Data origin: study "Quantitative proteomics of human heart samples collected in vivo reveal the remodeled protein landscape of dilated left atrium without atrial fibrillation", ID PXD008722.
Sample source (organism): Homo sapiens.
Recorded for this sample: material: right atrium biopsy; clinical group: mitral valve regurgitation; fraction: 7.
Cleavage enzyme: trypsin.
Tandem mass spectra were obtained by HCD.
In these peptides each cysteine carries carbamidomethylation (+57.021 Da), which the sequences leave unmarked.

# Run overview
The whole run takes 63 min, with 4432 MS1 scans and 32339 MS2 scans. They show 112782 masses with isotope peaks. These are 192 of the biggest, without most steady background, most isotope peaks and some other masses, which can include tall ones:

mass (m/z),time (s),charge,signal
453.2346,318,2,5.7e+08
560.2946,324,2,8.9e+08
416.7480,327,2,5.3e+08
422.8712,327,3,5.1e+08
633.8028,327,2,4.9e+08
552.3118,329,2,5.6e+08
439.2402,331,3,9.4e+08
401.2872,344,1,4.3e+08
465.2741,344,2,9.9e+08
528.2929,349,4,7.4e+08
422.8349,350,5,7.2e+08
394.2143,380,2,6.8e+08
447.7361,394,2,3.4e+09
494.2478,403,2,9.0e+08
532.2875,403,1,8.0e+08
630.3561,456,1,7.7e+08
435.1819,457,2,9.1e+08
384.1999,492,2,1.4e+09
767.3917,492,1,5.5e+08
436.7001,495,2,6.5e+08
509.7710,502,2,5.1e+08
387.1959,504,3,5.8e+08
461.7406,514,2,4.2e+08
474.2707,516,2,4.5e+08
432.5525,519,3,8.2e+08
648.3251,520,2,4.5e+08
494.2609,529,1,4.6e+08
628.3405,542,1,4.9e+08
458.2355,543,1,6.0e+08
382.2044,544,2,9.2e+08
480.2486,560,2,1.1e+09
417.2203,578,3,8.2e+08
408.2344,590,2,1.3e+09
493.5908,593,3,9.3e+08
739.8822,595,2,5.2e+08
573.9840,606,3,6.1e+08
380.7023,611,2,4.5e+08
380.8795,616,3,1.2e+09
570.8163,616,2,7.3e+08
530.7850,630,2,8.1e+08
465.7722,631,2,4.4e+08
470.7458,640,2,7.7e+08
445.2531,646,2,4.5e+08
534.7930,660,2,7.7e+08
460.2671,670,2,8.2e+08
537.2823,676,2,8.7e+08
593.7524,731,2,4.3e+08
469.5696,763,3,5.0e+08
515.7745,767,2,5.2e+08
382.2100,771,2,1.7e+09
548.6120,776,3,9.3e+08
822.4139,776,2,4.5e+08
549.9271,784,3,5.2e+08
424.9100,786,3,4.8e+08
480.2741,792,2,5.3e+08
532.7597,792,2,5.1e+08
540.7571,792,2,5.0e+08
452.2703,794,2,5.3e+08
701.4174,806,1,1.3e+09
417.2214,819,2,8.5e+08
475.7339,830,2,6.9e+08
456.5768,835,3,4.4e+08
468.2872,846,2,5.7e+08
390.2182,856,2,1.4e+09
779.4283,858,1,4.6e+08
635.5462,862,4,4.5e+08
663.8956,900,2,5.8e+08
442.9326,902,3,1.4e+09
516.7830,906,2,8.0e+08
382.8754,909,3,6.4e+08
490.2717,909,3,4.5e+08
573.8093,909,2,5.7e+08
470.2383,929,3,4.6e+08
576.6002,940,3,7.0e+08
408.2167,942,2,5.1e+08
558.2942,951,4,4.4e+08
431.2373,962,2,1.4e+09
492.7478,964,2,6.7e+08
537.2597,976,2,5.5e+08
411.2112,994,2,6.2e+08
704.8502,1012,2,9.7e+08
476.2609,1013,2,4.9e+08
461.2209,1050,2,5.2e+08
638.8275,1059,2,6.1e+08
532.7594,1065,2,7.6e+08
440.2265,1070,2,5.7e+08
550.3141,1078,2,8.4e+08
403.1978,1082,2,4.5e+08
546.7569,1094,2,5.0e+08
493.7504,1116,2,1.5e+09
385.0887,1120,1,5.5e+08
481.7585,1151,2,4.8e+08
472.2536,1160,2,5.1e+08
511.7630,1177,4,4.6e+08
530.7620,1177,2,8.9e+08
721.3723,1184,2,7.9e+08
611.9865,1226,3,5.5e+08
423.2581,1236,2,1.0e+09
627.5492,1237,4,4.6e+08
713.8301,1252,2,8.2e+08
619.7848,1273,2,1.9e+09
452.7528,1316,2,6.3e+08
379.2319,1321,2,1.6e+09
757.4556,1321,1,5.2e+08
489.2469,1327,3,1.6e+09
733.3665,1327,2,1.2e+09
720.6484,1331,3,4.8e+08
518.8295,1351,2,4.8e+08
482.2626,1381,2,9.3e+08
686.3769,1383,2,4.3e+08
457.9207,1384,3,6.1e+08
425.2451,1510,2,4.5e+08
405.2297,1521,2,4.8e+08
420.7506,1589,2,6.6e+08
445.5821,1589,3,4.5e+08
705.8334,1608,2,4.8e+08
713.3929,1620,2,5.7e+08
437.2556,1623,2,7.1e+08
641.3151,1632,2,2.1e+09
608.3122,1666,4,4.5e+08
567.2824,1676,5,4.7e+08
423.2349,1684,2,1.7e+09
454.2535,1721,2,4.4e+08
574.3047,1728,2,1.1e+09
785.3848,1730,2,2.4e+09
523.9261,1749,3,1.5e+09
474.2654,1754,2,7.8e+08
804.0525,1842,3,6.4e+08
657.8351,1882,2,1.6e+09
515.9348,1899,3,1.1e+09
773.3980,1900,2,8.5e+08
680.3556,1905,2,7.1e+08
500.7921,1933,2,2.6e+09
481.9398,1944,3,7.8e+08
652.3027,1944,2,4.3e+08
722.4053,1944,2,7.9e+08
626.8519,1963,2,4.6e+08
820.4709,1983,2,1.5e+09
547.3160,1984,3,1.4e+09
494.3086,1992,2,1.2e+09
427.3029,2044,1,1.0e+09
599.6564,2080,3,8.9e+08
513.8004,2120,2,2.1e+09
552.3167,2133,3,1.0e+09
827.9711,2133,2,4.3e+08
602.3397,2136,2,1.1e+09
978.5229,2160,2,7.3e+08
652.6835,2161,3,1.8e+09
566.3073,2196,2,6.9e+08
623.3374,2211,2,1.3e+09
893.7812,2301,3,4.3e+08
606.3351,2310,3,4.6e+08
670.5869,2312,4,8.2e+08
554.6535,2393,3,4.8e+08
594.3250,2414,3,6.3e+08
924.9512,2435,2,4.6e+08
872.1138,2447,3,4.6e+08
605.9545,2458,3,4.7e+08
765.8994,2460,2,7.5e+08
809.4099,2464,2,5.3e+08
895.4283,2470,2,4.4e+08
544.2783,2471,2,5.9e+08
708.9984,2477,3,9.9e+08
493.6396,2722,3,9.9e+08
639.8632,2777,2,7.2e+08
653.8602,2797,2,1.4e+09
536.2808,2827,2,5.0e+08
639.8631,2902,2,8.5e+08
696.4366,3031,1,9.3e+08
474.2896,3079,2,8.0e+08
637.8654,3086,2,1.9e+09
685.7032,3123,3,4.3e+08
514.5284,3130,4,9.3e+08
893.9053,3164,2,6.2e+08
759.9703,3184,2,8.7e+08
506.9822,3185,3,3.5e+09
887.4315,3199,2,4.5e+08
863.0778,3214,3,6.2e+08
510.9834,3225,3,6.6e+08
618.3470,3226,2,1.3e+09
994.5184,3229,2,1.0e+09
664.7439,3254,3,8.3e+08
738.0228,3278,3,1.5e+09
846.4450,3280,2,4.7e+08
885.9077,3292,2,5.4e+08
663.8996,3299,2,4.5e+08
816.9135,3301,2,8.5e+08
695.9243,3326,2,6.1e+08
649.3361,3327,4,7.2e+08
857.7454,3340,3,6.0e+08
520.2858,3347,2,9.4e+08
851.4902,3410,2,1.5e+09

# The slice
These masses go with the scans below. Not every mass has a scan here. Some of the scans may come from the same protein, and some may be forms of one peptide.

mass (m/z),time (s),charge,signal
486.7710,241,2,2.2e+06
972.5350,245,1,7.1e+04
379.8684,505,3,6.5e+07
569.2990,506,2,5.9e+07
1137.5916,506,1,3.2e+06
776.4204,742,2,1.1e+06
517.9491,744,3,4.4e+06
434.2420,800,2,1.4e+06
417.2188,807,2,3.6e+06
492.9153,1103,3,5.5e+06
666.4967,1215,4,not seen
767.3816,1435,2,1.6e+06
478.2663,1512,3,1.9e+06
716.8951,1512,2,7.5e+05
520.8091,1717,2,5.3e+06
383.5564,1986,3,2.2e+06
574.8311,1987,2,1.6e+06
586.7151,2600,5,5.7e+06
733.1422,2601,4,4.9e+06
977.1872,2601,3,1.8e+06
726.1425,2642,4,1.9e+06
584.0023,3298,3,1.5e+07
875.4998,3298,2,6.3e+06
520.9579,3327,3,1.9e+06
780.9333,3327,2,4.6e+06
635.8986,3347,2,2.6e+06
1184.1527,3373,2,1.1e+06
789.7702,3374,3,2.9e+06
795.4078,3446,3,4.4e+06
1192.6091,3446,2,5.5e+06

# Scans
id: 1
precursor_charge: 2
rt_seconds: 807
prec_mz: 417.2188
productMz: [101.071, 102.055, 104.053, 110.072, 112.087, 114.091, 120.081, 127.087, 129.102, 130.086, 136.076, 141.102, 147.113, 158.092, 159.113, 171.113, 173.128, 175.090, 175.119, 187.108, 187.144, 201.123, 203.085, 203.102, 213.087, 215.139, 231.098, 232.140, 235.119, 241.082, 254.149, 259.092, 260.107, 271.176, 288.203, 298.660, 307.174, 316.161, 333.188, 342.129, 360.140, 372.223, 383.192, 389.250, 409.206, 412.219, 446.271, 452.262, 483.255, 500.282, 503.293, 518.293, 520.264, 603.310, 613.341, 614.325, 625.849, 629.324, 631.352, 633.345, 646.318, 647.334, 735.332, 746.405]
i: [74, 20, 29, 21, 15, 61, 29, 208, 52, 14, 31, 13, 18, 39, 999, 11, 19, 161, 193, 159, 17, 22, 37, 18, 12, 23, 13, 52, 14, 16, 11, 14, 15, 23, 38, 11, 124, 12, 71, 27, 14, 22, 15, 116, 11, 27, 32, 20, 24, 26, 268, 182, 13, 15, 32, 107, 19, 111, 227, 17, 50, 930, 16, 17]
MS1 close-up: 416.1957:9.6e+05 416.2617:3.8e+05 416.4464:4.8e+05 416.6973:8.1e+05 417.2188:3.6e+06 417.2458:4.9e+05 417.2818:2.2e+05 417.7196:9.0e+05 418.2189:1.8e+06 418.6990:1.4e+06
Matches:
1. AMQGLTGR (98%)
From: Splicing factor U2AF 65 kDa subunit (U2AF2, P26368)
Matched peaks: immonium Q = 101.071, immonium M = 104.053, immonium R-NH3 = 112.087, y1-NH3 = 158.092, a2 = 175.090, y1 = 175.119, b2 = 203.085, y2 = 232.140, y6-H2O^2 = 307.174, y3-NH3 = 316.161, y3 = 333.188, y4 = 446.271, y5 = 503.293, y6-H2O = 613.341, y6-NH3 = 614.325, y6 = 631.352
Likely interfering peptide: SVEETLR, 2+, precursor 417.22. Ions: b2 = 187.108, y2 = 288.203, y3 = 389.250, y4 = 518.293, y5 = 647.334, y6 = 746.405

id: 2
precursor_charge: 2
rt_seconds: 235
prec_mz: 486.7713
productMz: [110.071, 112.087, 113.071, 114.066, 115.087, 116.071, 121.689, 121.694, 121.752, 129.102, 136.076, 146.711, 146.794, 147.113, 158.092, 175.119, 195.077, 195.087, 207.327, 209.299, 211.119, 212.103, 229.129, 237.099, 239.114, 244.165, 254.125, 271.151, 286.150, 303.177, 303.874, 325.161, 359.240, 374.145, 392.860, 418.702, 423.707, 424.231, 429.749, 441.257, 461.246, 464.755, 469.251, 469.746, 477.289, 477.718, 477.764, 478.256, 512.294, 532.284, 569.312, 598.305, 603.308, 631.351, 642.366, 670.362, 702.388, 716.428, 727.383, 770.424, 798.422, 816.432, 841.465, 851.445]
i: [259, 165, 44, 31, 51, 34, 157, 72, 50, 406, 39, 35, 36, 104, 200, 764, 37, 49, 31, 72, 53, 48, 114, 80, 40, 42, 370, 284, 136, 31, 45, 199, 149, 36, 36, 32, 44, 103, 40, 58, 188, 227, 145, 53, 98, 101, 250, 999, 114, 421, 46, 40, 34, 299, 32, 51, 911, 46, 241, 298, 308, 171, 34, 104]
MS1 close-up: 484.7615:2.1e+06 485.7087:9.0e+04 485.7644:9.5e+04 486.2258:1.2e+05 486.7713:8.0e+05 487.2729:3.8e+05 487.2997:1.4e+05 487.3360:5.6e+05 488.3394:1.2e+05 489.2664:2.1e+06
Matches:
1. NRAVAGTGAR (99%)
From: Armadillo repeat-containing X-linked protein 2 (ARMCX2, Q7L311)
Matched peaks: immonium R-NH3 = 112.087, y1-NH3 = 158.092, y1 = 175.119, y2-NH3 = 229.129, b2-NH3 = 254.125, b2 = 271.151, y3-NH3 = 286.150, y3 = 303.177, b3-NH3 = 325.161, b4-NH3 = 424.231, y9^2 = 429.749, b4 = 441.257, y5 = 461.246, prec-H2O^2 = 477.764, prec-NH3^2 = 478.256, b5 = 512.294, y6 = 532.284, b6 = 569.312, y7 = 631.351, a7 = 642.366, b7 = 670.362, y8 = 702.388, b8 = 727.383, a9 = 770.424, b9 = 798.422, y9-NH3 = 841.465

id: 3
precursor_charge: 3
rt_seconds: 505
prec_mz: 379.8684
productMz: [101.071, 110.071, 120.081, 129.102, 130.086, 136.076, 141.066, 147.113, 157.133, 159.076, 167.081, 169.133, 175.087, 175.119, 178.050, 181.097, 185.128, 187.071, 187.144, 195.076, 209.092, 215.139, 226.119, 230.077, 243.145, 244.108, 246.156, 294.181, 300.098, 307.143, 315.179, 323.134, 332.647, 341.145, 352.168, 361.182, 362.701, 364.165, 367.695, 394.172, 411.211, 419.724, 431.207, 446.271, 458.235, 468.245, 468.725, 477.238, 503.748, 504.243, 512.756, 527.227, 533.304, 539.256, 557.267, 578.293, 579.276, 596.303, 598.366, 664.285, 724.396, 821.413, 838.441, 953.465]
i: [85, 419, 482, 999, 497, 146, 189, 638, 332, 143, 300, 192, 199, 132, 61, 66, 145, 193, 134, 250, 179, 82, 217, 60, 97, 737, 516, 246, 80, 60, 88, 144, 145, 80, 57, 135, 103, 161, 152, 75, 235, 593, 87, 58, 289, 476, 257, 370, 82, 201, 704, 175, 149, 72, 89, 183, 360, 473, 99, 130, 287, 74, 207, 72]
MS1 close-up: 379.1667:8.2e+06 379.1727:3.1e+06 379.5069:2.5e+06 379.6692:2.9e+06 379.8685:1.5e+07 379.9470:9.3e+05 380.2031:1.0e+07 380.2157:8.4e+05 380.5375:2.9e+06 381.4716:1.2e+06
Matches:
1. IADNKQSSFK (99%)
From: Inter-alpha-trypsin inhibitor heavy chain H1 (ITIH1, P19827)
Matched peaks: immonium Q = 101.071, immonium F = 120.081, y1-H2O = 129.102, y1-NH3 = 130.086, y1 = 147.113, a2 = 157.133, internal AD-CO = 159.076, b2 = 185.128, internal AD = 187.071, internal DN = 230.077, internal NK = 243.145, y2 = 294.181, y6^2 = 362.701, y7-NH3^2 = 411.211, y7^2 = 419.724, internal NKQS = 458.235, y4 = 468.245, y8-NH3^2 = 468.725, y8^2 = 477.238, y9-H2O^2 = 503.748, y9-NH3^2 = 504.243, y9^2 = 512.756, y5-H2O = 578.293, y5-NH3 = 579.276, y5 = 596.303, y6 = 724.396, y7-NH3 = 821.413, y7 = 838.441, y8 = 953.465

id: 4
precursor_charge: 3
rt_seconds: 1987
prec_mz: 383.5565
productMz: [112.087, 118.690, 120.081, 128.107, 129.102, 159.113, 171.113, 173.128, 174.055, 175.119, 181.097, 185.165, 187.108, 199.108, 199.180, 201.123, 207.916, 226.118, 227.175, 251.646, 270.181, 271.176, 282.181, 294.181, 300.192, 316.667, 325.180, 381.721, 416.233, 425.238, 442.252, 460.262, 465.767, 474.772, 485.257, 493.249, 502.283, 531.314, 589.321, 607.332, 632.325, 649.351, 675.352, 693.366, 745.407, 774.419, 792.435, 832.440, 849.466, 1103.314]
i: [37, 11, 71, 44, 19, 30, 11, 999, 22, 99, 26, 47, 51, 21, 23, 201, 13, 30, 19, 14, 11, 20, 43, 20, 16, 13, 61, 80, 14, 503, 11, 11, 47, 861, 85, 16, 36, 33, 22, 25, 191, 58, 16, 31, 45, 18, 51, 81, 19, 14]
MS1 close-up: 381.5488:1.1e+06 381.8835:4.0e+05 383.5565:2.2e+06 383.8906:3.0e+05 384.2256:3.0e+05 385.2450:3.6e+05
Matches:
1. SLVSIFGNRR (99%)
From: Peroxiredoxin-5, mitochondrial (PRDX5, P30044)
Matched peaks: immonium R-NH3 = 112.087, immonium F = 120.081, internal VS-CO = 159.113, a2 = 173.128, y1 = 175.119, internal VS = 187.108, b2 = 201.123, y4^2 = 251.646, b3-H2O = 282.181, b3 = 300.192, y5-NH3^2 = 316.667, y5^2 = 325.180, y6^2 = 381.721, y7-H2O^2 = 416.233, y7^2 = 425.238, y8-H2O^2 = 465.767, y8^2 = 474.772, y4-NH3 = 485.257, y4 = 502.283, y9^2 = 531.314, y5-NH3 = 632.325, y5 = 649.351, y6-NH3 = 745.407, y7-NH3 = 832.440, y7 = 849.466

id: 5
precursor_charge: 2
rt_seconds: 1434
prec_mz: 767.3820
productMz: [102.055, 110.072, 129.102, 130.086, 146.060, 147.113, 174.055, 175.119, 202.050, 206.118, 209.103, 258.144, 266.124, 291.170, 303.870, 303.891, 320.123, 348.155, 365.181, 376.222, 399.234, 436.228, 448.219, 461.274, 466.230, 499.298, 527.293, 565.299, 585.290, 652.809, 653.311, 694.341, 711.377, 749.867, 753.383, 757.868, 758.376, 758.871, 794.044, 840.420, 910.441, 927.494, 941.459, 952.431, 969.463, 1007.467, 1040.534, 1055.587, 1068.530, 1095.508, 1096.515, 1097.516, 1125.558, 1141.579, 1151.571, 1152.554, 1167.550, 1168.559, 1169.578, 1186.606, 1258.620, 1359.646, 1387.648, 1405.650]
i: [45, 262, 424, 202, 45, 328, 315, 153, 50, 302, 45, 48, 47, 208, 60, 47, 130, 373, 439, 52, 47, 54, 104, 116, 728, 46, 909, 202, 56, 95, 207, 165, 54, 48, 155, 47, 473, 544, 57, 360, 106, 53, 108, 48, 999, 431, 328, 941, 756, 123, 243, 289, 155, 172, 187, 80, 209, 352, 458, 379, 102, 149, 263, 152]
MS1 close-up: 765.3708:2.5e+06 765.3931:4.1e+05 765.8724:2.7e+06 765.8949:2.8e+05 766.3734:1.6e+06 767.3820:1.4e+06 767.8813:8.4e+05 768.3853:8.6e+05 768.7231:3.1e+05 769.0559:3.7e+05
Matches:
1. RELQPSEEVTW(diox)K (90%)
From: NADH dehydrogenase [ubiquinone] 1 beta subcomplex subunit 1 (NDUFB1, O75438)
Matched peaks: immonium E = 102.055, y1-H2O = 129.102, y1-NH3 = 130.086, y1 = 147.113, internal TW(diox) = 320.123, y2-NH3 = 348.155, y2 = 365.181, b3 = 399.234, y3-H2O = 448.219, y3 = 466.230, a4 = 499.298, b4 = 527.293, y4 = 565.299, b10^2 = 585.290, y5 = 694.341, b6 = 711.377, prec-H2O^2 = 758.376, prec-NH3^2 = 758.871, b7 = 840.420, b8-NH3 = 952.431, b8 = 969.463, y8 = 1007.467, a9 = 1040.534, b9 = 1068.530, a10 = 1141.579, b10-H2O = 1151.571, b10-NH3 = 1152.554, b10 = 1169.578, y11-H2O = 1359.646, b11 = 1387.648

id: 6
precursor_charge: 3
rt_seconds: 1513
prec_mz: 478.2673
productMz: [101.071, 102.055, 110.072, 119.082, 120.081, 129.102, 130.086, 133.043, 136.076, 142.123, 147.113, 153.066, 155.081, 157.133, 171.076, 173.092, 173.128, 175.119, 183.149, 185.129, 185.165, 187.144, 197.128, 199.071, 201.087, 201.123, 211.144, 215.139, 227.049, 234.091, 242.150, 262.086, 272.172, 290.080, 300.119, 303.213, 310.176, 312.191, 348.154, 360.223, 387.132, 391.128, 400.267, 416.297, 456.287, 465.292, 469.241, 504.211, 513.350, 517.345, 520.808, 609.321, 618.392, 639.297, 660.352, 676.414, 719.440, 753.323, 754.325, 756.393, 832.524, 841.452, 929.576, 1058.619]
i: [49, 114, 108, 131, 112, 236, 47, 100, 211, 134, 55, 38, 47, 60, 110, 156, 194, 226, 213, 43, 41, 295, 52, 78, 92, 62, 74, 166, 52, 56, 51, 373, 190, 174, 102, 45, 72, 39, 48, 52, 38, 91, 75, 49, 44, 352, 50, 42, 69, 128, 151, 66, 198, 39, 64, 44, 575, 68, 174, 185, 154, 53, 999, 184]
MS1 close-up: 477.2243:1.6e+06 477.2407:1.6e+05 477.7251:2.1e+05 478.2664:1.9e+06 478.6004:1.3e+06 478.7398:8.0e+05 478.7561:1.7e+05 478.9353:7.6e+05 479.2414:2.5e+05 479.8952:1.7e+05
Matches:
1. ITCEPITTTLKR (99%)
From: Sodium channel protein type 7 subunit alpha (SCN7A, Q01118)
Matched peaks: immonium E = 102.055, immonium C(cam) = 133.043, y1 = 175.119, internal PI-CO = 183.149, a2 = 187.144, b2-H2O = 197.128, internal PI = 211.144, b2 = 215.139, internal TC-CO = 234.091, internal TC = 262.086, internal CE = 290.080, y2 = 303.213, internal PIT = 312.191, y6^2 = 360.223, internal CEP = 387.132, internal TCE = 391.128, y3 = 416.297, y8-H2O^2 = 456.287, y8^2 = 465.292, b4 = 504.211, y4 = 517.345, y9-H2O^2 = 520.808, y5 = 618.392, y11^2 = 660.352, y6 = 719.440, y7 = 832.524, y8 = 929.576, y9 = 1058.619

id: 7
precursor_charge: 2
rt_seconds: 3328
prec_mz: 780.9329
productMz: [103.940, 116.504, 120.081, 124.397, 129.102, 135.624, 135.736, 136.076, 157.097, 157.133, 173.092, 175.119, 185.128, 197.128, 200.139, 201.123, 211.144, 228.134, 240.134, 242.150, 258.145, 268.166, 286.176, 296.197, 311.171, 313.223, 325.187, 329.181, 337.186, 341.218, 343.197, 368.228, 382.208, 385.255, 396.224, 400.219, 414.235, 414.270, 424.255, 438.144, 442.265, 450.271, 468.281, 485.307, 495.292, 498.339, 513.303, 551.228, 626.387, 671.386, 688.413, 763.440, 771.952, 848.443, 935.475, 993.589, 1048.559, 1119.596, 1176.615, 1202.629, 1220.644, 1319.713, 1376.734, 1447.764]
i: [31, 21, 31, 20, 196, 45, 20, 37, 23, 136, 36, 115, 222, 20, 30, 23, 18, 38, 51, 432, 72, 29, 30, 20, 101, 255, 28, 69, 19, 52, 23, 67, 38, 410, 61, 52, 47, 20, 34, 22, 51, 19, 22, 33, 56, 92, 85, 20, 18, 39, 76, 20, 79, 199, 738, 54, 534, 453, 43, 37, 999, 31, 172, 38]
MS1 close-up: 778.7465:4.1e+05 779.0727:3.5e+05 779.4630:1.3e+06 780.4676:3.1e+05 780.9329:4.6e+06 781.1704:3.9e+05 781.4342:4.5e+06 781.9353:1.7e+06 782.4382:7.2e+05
Matches:
1. LAGVTALSCW(kyn)LPLR (90%)
From: Acyl-protein thioesterase 1 (LYPLA1, O75608)
Matched peaks: internal GV-CO = 129.102, internal GV = 157.097, a2 = 157.133, internal TA = 173.092, y1 = 175.119, b2 = 185.128, internal VT = 201.123, internal LP = 211.144, internal AGV = 228.134, internal GVT-H2O = 240.134, b3 = 242.150, internal GVT = 258.145, internal TAL-H2O = 268.166, internal TAL = 286.176, a4 = 313.223, internal AGVT = 329.181, b4 = 341.218, y3-NH3 = 368.228, y3 = 385.255, a5 = 414.270, b5-H2O = 424.255, internal SCW(kyn) = 438.144, b5 = 442.265, a6 = 485.307, b6-H2O = 495.292, y4 = 498.339, b6 = 513.303, internal LSCW(kyn) = 551.228, b7 = 626.387, y5-NH3 = 671.386, y5 = 688.413, y6 = 848.443, y7 = 935.475, y8 = 1048.559, y9 = 1119.596, b11 = 1176.615, y10-H2O = 1202.629, y10 = 1220.644, y11 = 1319.713, y12 = 1376.734, y13 = 1447.764

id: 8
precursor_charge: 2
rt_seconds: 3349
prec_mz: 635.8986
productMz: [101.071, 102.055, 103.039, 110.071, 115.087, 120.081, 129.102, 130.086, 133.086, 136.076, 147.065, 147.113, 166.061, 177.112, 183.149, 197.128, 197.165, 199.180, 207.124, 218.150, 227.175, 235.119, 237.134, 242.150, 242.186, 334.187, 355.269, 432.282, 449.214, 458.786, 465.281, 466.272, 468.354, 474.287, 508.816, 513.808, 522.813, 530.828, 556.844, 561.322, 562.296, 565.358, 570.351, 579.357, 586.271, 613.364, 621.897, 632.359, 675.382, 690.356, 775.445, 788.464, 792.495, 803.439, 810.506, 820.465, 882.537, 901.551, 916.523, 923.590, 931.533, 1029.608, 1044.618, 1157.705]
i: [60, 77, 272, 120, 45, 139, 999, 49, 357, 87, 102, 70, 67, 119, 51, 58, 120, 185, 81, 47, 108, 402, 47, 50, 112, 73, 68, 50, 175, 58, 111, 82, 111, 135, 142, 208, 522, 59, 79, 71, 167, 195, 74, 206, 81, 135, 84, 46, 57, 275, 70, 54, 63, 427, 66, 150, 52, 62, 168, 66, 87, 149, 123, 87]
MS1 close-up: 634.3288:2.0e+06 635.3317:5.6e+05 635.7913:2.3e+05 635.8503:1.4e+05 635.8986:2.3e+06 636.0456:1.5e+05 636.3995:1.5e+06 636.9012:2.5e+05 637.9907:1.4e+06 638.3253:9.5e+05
Matches: no reliable match

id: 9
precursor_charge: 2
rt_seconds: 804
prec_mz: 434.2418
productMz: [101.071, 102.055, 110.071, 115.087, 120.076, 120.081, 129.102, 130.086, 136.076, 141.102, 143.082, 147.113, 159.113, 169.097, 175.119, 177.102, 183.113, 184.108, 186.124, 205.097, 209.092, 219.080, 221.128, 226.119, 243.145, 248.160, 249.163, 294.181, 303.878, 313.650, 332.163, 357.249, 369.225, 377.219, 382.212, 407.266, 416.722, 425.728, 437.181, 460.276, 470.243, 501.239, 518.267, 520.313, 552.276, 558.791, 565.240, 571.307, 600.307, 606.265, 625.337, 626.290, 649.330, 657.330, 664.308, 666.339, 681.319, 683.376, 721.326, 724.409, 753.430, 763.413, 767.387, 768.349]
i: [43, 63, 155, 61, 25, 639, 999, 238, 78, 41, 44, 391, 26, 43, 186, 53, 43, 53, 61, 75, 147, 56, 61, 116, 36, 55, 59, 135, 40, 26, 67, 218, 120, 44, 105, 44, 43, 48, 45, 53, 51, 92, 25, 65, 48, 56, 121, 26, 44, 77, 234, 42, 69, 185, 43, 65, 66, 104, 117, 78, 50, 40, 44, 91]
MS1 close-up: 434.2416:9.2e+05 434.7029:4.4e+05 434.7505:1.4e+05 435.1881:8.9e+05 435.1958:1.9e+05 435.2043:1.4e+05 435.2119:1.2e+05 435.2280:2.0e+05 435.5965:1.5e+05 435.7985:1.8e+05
Matches:
1. NKSMLFK (70%)
2. another sequence or form (30%)
From: NADH dehydrogenase [ubiquinone] 1 beta subcomplex subunit 1 (NDUFB1, O75438), if the peptide is right
Matched peaks: immonium F = 120.081, y1-H2O = 129.102, y1-NH3 = 130.086, y1 = 147.113, b2-NH3 = 226.119, b2 = 243.145, y2 = 294.181, internal SML = 332.163, y6^2 = 377.219, y3 = 407.266, prec-NH3^2 = 425.728, y5 = 625.337, y6 = 753.430

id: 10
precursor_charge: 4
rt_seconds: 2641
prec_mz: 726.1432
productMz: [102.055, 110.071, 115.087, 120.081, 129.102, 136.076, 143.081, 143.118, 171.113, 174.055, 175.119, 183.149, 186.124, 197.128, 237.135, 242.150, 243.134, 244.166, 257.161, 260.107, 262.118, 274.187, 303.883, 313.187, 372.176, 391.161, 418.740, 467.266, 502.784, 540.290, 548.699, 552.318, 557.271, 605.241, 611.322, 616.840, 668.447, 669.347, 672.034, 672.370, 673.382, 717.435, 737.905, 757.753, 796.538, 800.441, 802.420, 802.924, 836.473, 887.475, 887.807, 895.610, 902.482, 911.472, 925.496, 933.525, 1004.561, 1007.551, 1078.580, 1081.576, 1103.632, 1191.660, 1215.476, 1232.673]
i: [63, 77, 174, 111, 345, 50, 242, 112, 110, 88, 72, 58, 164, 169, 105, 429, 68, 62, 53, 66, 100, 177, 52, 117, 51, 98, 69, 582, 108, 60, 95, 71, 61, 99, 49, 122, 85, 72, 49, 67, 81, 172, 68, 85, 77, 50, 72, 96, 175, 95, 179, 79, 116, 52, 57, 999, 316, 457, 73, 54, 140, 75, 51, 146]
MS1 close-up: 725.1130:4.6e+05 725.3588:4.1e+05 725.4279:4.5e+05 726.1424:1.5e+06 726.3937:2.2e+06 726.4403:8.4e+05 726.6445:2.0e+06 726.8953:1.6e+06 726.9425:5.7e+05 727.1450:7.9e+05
Matches:
1. AAVAW(kyn)EAGKPLSIEEIEVAPPKAHEVR (80%)
2. another sequence or form (20%)
From: Alcohol dehydrogenase class-3 (ADH5, P11766), if the peptide is right
Matched peaks: immonium E = 102.055, immonium H = 110.071, a2 = 115.087, b2 = 143.081, internal AV-CO = 143.118, internal AV = 171.113, y1 = 175.119, internal GK = 186.124, b3 = 242.150, internal IE = 243.134, y2-NH3 = 257.161, internal AW(kyn) = 262.118, y2 = 274.187, b4 = 313.187, internal IEE = 372.176, internal AW(kyn)E = 391.161, y7^2 = 418.740, y8^2 = 467.266, y9^2 = 502.784, y4 = 540.290, y10^2 = 552.318, y5 = 611.322, y11^2 = 616.840, internal PLSIEE = 669.347, y18^3 = 672.034, y18^3 M+1 = 672.370, y12^2 = 673.382, y13^2 = 737.905, y22^3 = 800.441, y14^2 = 802.420, y14^2 M+1 = 802.924, y7 = 836.473, y24^3 = 887.475, y24^3 M+1 = 887.807, y16^2 = 902.482, y8 = 933.525, y9 = 1004.561, y18^2 = 1007.551, b11-NH3 = 1081.576, y10 = 1103.632, y11 = 1232.673

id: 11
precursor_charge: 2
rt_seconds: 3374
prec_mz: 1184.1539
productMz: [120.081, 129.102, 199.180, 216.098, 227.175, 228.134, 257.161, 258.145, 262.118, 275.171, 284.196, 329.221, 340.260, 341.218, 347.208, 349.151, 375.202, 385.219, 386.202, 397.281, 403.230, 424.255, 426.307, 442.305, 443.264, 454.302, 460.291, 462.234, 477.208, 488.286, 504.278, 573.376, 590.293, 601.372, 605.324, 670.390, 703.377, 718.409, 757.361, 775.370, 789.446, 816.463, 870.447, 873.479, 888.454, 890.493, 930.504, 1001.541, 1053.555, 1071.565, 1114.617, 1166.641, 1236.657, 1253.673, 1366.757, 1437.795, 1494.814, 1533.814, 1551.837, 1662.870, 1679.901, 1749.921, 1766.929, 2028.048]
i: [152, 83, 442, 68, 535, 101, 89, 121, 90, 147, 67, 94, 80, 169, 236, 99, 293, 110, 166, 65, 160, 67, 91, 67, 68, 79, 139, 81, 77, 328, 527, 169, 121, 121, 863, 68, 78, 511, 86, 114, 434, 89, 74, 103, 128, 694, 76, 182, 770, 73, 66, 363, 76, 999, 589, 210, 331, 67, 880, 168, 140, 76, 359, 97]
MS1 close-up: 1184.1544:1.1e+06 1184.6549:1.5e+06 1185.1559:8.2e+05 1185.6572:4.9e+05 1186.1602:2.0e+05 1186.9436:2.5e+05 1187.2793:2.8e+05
Matches:
1. IILGGFSQGGALSLYTALTTQQK (99%)
From: Acyl-protein thioesterase 1 (LYPLA1, O75608)
Matched peaks: immonium F = 120.081, y1-H2O = 129.102, a2 = 199.180, internal SQ = 216.098, b2 = 227.175, internal LGG = 228.134, y2-H2O = 257.161, y2-NH3 = 258.145, internal GGF = 262.118, y2 = 275.171, internal ILG = 284.196, b3 = 340.260, internal ILGG = 341.218, internal GGFS = 349.151, internal LGGF = 375.202, y3-H2O = 385.219, y3-NH3 = 386.202, b4 = 397.281, y3 = 403.230, a5 = 426.307, b5 = 454.302, y4 = 504.278, a6 = 573.376, b6 = 601.372, y5 = 605.324, b7-H2O = 670.390, y6 = 718.409, y7 = 789.446, b8 = 816.463, b9 = 873.479, y8 = 890.493, b10 = 930.504, b11 = 1001.541, y9 = 1053.555, b12 = 1114.617, y10 = 1166.641, y11-NH3 = 1236.657, y11 = 1253.673, y12 = 1366.757, y13 = 1437.795, y14 = 1494.814, y15-H2O = 1533.814, y15 = 1551.837, y16-NH3 = 1662.870, y16 = 1679.901, y17 = 1766.929, y20 = 2028.048

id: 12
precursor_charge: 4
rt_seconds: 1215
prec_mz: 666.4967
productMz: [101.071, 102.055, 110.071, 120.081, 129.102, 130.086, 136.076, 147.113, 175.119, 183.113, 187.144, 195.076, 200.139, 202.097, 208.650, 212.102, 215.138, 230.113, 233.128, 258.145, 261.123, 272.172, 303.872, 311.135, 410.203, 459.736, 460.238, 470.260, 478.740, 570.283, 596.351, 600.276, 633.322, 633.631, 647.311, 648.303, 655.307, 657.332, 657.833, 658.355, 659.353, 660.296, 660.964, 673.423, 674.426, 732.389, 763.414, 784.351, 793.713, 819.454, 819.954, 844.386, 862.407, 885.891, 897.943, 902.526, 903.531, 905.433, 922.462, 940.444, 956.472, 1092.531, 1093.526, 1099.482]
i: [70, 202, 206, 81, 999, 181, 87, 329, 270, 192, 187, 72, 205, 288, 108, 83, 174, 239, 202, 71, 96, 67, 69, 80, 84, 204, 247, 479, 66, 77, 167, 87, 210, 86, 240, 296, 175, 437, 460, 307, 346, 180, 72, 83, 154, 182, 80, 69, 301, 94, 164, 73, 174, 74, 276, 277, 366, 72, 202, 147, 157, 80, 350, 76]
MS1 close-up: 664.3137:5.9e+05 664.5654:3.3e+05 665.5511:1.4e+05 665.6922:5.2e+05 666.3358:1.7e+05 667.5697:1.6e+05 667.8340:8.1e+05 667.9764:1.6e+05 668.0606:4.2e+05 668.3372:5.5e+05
Matches: unidentified

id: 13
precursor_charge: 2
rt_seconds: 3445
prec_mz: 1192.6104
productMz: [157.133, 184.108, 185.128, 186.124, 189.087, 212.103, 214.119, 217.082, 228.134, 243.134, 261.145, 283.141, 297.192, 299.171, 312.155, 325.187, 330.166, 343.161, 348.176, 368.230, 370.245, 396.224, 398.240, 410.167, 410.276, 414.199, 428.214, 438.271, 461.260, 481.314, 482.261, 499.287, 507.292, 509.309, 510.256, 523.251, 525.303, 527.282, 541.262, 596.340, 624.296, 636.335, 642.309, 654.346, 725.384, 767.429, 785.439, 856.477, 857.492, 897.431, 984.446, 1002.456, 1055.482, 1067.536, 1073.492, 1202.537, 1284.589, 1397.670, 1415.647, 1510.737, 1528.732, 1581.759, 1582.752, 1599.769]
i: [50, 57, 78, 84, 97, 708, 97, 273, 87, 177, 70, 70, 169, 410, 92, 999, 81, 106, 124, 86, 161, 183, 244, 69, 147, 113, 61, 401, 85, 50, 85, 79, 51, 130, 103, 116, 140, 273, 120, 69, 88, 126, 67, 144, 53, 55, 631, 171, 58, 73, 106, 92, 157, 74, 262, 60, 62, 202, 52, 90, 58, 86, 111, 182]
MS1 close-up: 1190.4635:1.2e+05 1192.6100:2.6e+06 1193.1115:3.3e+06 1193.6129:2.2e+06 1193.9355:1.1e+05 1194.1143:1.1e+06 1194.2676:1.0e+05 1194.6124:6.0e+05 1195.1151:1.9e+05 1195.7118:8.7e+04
Matches:
1. ALNVEPDGTGLTCSLAPNIISQ(deam)L (95%)
From: Peroxiredoxin-5, mitochondrial (PRDX5, P30044)
Matched peaks: a2 = 157.133, b2 = 185.128, y2-H2O = 243.134, y2 = 261.145, internal APN = 283.141, b3 = 299.171, internal PNI = 325.187, y3-H2O = 330.166, internal NVE = 343.161, y3 = 348.176, a4 = 370.245, internal LAPN = 396.224, b4 = 398.240, internal PNII = 438.271, y4 = 461.260, a5 = 499.287, b5-NH3 = 510.256, internal PNIIS = 525.303, b5 = 527.282, internal PDGTGL = 541.262, internal PNIISQ(deam) = 654.346, y7-H2O = 767.429, y7 = 785.439, y8 = 856.477, b9 = 897.431, b11 = 1067.536, b14 = 1415.647, b15 = 1528.732, b16-H2O = 1581.759, b16-NH3 = 1582.752, b16 = 1599.769

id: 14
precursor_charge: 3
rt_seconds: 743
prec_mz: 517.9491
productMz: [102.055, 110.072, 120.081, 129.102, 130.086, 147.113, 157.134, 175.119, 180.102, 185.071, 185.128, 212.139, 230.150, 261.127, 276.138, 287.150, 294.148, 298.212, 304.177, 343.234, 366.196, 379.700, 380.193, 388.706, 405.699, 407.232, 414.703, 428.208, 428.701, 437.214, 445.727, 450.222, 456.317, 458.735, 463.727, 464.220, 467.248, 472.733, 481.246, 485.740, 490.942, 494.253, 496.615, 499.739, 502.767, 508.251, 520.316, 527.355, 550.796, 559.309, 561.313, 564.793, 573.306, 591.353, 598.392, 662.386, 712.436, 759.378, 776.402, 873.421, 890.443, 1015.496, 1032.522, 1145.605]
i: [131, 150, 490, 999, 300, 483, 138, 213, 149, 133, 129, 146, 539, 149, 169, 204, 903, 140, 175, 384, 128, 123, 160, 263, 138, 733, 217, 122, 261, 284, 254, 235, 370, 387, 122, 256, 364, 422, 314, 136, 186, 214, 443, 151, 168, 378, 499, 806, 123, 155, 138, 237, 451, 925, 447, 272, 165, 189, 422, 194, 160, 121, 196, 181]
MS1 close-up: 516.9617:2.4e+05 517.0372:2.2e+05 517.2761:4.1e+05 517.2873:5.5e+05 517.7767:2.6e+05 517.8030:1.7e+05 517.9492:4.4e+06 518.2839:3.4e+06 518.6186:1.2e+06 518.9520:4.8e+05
Matches:
1. FRKETNNAAIIM(ox)K (99%)
From: Glia maturation factor beta (GMFB, P60983)
Matched peaks: immonium E = 102.055, immonium F = 120.081, y1-H2O = 129.102, y1-NH3 = 130.086, y1 = 147.113, internal AI-CO = 157.134, internal AI = 185.128, y2-CH4SO = 230.150, internal IM(ox) = 261.127, y2-H2O = 276.138, b2-NH3 = 287.150, y2 = 294.148, internal AII = 298.212, b2 = 304.177, y3-CH4SO = 343.234, b6-H2O^2 = 379.700, b6-NH3^2 = 380.193, b6^2 = 388.706, y3 = 407.232, b7-NH3^2 = 437.214, b7^2 = 445.727, y4-CH4SO = 456.317, b8-NH3^2 = 472.733, b8^2 = 481.246, prec-CH4SO^3 = 496.615, b9-NH3^2 = 508.251, y4 = 520.316, y5-CH4SO = 527.355, b4 = 561.313, b10-NH3^2 = 564.793, b10^2 = 573.306, y5 = 591.353, y6-CH4SO = 598.392, y6 = 662.386, y7-CH4SO = 712.436, b6-NH3 = 759.378, b6 = 776.402, b7-NH3 = 873.421, b7 = 890.443, b9-NH3 = 1015.496, b9 = 1032.522, b10 = 1145.605

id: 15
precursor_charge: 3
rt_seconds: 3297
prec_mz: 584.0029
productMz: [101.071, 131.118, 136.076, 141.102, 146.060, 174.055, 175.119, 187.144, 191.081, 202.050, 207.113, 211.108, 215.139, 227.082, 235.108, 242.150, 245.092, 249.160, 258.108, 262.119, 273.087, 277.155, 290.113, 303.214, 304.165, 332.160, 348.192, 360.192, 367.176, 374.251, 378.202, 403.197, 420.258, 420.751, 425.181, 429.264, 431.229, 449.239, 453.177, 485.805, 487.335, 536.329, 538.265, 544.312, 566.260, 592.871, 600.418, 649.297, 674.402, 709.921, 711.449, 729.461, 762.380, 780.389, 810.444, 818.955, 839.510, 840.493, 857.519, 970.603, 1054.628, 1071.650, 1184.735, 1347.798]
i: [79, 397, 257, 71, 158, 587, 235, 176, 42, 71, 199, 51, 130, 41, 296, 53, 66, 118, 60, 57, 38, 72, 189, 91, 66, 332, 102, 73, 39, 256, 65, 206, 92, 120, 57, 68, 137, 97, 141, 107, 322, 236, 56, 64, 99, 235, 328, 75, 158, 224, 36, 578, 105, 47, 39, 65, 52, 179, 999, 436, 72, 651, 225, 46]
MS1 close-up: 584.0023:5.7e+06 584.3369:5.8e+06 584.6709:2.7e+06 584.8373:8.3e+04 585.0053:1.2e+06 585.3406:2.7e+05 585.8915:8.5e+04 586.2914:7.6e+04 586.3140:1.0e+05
Matches:
1. LW(diox)AYLTIQELLAKR (90%)
From: Inter-alpha-trypsin inhibitor heavy chain H1 (ITIH1, P19827)
Matched peaks: immonium Q = 101.071, immonium Y = 136.076, y1 = 175.119, internal LT-CO = 187.144, internal AY-CO = 207.113, internal LT = 215.139, internal AY = 235.108, internal IQ = 242.150, internal YL-CO = 249.160, internal QE = 258.108, internal W(diox)A-CO = 262.119, internal YL = 277.155, internal W(diox)A = 290.113, y2 = 303.214, a2 = 304.165, b2 = 332.160, internal AYL = 348.192, internal YLT-H2O = 360.192, y3 = 374.251, internal YLT = 378.202, b3 = 403.197, y7-H2O^2 = 420.258, y7-NH3^2 = 420.751, y7^2 = 429.264, internal AYLT = 449.239, internal W(diox)AY = 453.177, y8^2 = 485.805, y4 = 487.335, y9^2 = 536.329, a4 = 538.265, b4 = 566.260, y10^2 = 592.871, y5 = 600.418, y11^2 = 674.402, y12^2 = 709.921, y6-H2O = 711.449, y6 = 729.461, b6-H2O = 762.380, b6 = 780.389, y13-NH3^2 = 810.444, y13^2 = 818.955, y7-H2O = 839.510, y7-NH3 = 840.493, y7 = 857.519, y8 = 970.603, y9-NH3 = 1054.628, y9 = 1071.650, y10 = 1184.735, y11 = 1347.798

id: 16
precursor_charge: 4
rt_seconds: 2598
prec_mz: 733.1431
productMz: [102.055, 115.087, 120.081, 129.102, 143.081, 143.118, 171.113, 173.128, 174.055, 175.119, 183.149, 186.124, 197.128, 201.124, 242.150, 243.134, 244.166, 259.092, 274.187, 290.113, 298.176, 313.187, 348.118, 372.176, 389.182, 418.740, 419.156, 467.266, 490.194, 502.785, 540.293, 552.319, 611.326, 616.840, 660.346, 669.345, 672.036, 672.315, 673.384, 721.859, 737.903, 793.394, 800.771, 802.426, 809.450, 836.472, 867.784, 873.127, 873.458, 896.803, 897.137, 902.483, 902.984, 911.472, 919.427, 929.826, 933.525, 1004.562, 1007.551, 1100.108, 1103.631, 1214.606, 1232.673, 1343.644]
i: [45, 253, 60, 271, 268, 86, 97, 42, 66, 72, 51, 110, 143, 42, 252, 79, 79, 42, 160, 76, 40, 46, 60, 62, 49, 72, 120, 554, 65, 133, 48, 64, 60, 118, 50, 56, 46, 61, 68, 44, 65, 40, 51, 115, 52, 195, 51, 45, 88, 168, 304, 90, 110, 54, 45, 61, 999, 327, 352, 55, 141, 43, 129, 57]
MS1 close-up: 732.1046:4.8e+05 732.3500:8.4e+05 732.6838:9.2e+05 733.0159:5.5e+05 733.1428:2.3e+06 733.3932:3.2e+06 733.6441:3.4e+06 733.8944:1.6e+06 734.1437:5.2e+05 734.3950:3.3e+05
Matches:
1. AAVAW(diox)EAGKPLSIEEIEVAPPKAHEVR (85%)
2. another sequence or form (15%)
From: Alcohol dehydrogenase class-3 (ADH5, P11766)
Matched peaks: immonium E = 102.055, a2 = 115.087, b2 = 143.081, internal AV-CO = 143.118, internal AV = 171.113, internal LS-CO = 173.128, y1 = 175.119, internal GK = 186.124, internal LS = 201.124, b3 = 242.150, internal IE = 243.134, internal EE = 259.092, y2 = 274.187, internal AW(diox) = 290.113, internal PLS = 298.176, b4 = 313.187, internal W(diox)E = 348.118, internal IEE = 372.176, internal VAW(diox) = 389.182, y7^2 = 418.740, internal AW(diox)E = 419.156, y8^2 = 467.266, internal AW(diox)EA = 490.194, y9^2 = 502.785, y4 = 540.293, y10^2 = 552.319, y5 = 611.326, y11^2 = 616.840, internal PPKAHE = 660.346, internal PLSIEE = 669.345, y18^3 = 672.036, y12^2 = 673.384, y13^2 = 737.903, y14^2 = 802.426, y7 = 836.472, y23^3 = 873.127, y23^3 M+1 = 873.458, y24^3 = 896.803, y24^3 M+1 = 897.137, y16^2 = 902.483, y16^2 M+1 = 902.984, y25^3 = 929.826, y8 = 933.525, y9 = 1004.562, y18^2 = 1007.551, y20^2 = 1100.108, y10 = 1103.631, y11 = 1232.673

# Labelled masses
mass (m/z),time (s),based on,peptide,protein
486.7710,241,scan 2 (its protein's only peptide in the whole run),NRAVAGTGAR,ARMCX2 (rests on one peptide)
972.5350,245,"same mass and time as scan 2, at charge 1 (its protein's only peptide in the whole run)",NRAVAGTGAR,ARMCX2 (rests on one peptide)
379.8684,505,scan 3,IADNKQSSFK,ITIH1
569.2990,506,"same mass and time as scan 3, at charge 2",IADNKQSSFK,ITIH1
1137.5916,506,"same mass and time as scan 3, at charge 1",IADNKQSSFK,ITIH1
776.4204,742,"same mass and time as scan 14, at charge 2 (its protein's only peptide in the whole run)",FRKETNNAAIIM(ox)K,GMFB (rests on one peptide)
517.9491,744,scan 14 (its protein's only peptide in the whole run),FRKETNNAAIIM(ox)K,GMFB (rests on one peptide)
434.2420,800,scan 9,NKSMLFK (uncertain),"NDUFB1, if the peptide is right"
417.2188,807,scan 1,AMQGLTGR,U2AF2
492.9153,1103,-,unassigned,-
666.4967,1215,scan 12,unassigned,-
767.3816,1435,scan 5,RELQPSEEVTW(diox)K,NDUFB1
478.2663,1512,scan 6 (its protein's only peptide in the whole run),ITCEPITTTLKR,SCN7A (rests on one peptide)
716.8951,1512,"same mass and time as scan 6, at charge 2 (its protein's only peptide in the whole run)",ITCEPITTTLKR,SCN7A (rests on one peptide)
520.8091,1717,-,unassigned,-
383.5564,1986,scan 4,SLVSIFGNRR,PRDX5
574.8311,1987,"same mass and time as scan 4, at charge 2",SLVSIFGNRR,PRDX5
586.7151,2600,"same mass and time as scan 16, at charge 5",AAVAW(diox)EAGKPLSIEEIEVAPPKAHEVR,ADH5
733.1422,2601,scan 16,AAVAW(diox)EAGKPLSIEEIEVAPPKAHEVR,ADH5
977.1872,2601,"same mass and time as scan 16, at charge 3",AAVAW(diox)EAGKPLSIEEIEVAPPKAHEVR,ADH5
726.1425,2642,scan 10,AAVAW(kyn)EAGKPLSIEEIEVAPPKAHEVR (uncertain),"ADH5, if the peptide is right"
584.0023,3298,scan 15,LW(diox)AYLTIQELLAKR,ITIH1
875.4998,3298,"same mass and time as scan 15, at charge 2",LW(diox)AYLTIQELLAKR,ITIH1
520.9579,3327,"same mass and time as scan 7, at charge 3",LAGVTALSCW(kyn)LPLR,LYPLA1
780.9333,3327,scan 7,LAGVTALSCW(kyn)LPLR,LYPLA1
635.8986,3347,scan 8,unassigned,-
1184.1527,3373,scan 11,IILGGFSQGGALSLYTALTTQQK,LYPLA1
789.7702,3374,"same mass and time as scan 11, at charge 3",IILGGFSQGGALSLYTALTTQQK,LYPLA1
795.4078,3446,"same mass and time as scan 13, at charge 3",ALNVEPDGTGLTCSLAPNIISQ(deam)L,PRDX5
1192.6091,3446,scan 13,ALNVEPDGTGLTCSLAPNIISQ(deam)L,PRDX5

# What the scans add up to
- Scans 3 and 15: 2 peptides of Inter-alpha-trypsin inhibitor heavy chain H1 (ITIH1, P19827). These scans cover residues 515-524 and 565-578 of its 911 residues.
- Scans 4 and 13: 2 peptides of Peroxiredoxin-5, mitochondrial (PRDX5, P30044). These scans cover residues 168-177 and 192-214 of its 214 residues.
- Scans 7 and 11: 2 peptides of Acyl-protein thioesterase 1 (LYPLA1, O75608). These scans cover residues 113-149 of its 230 residues.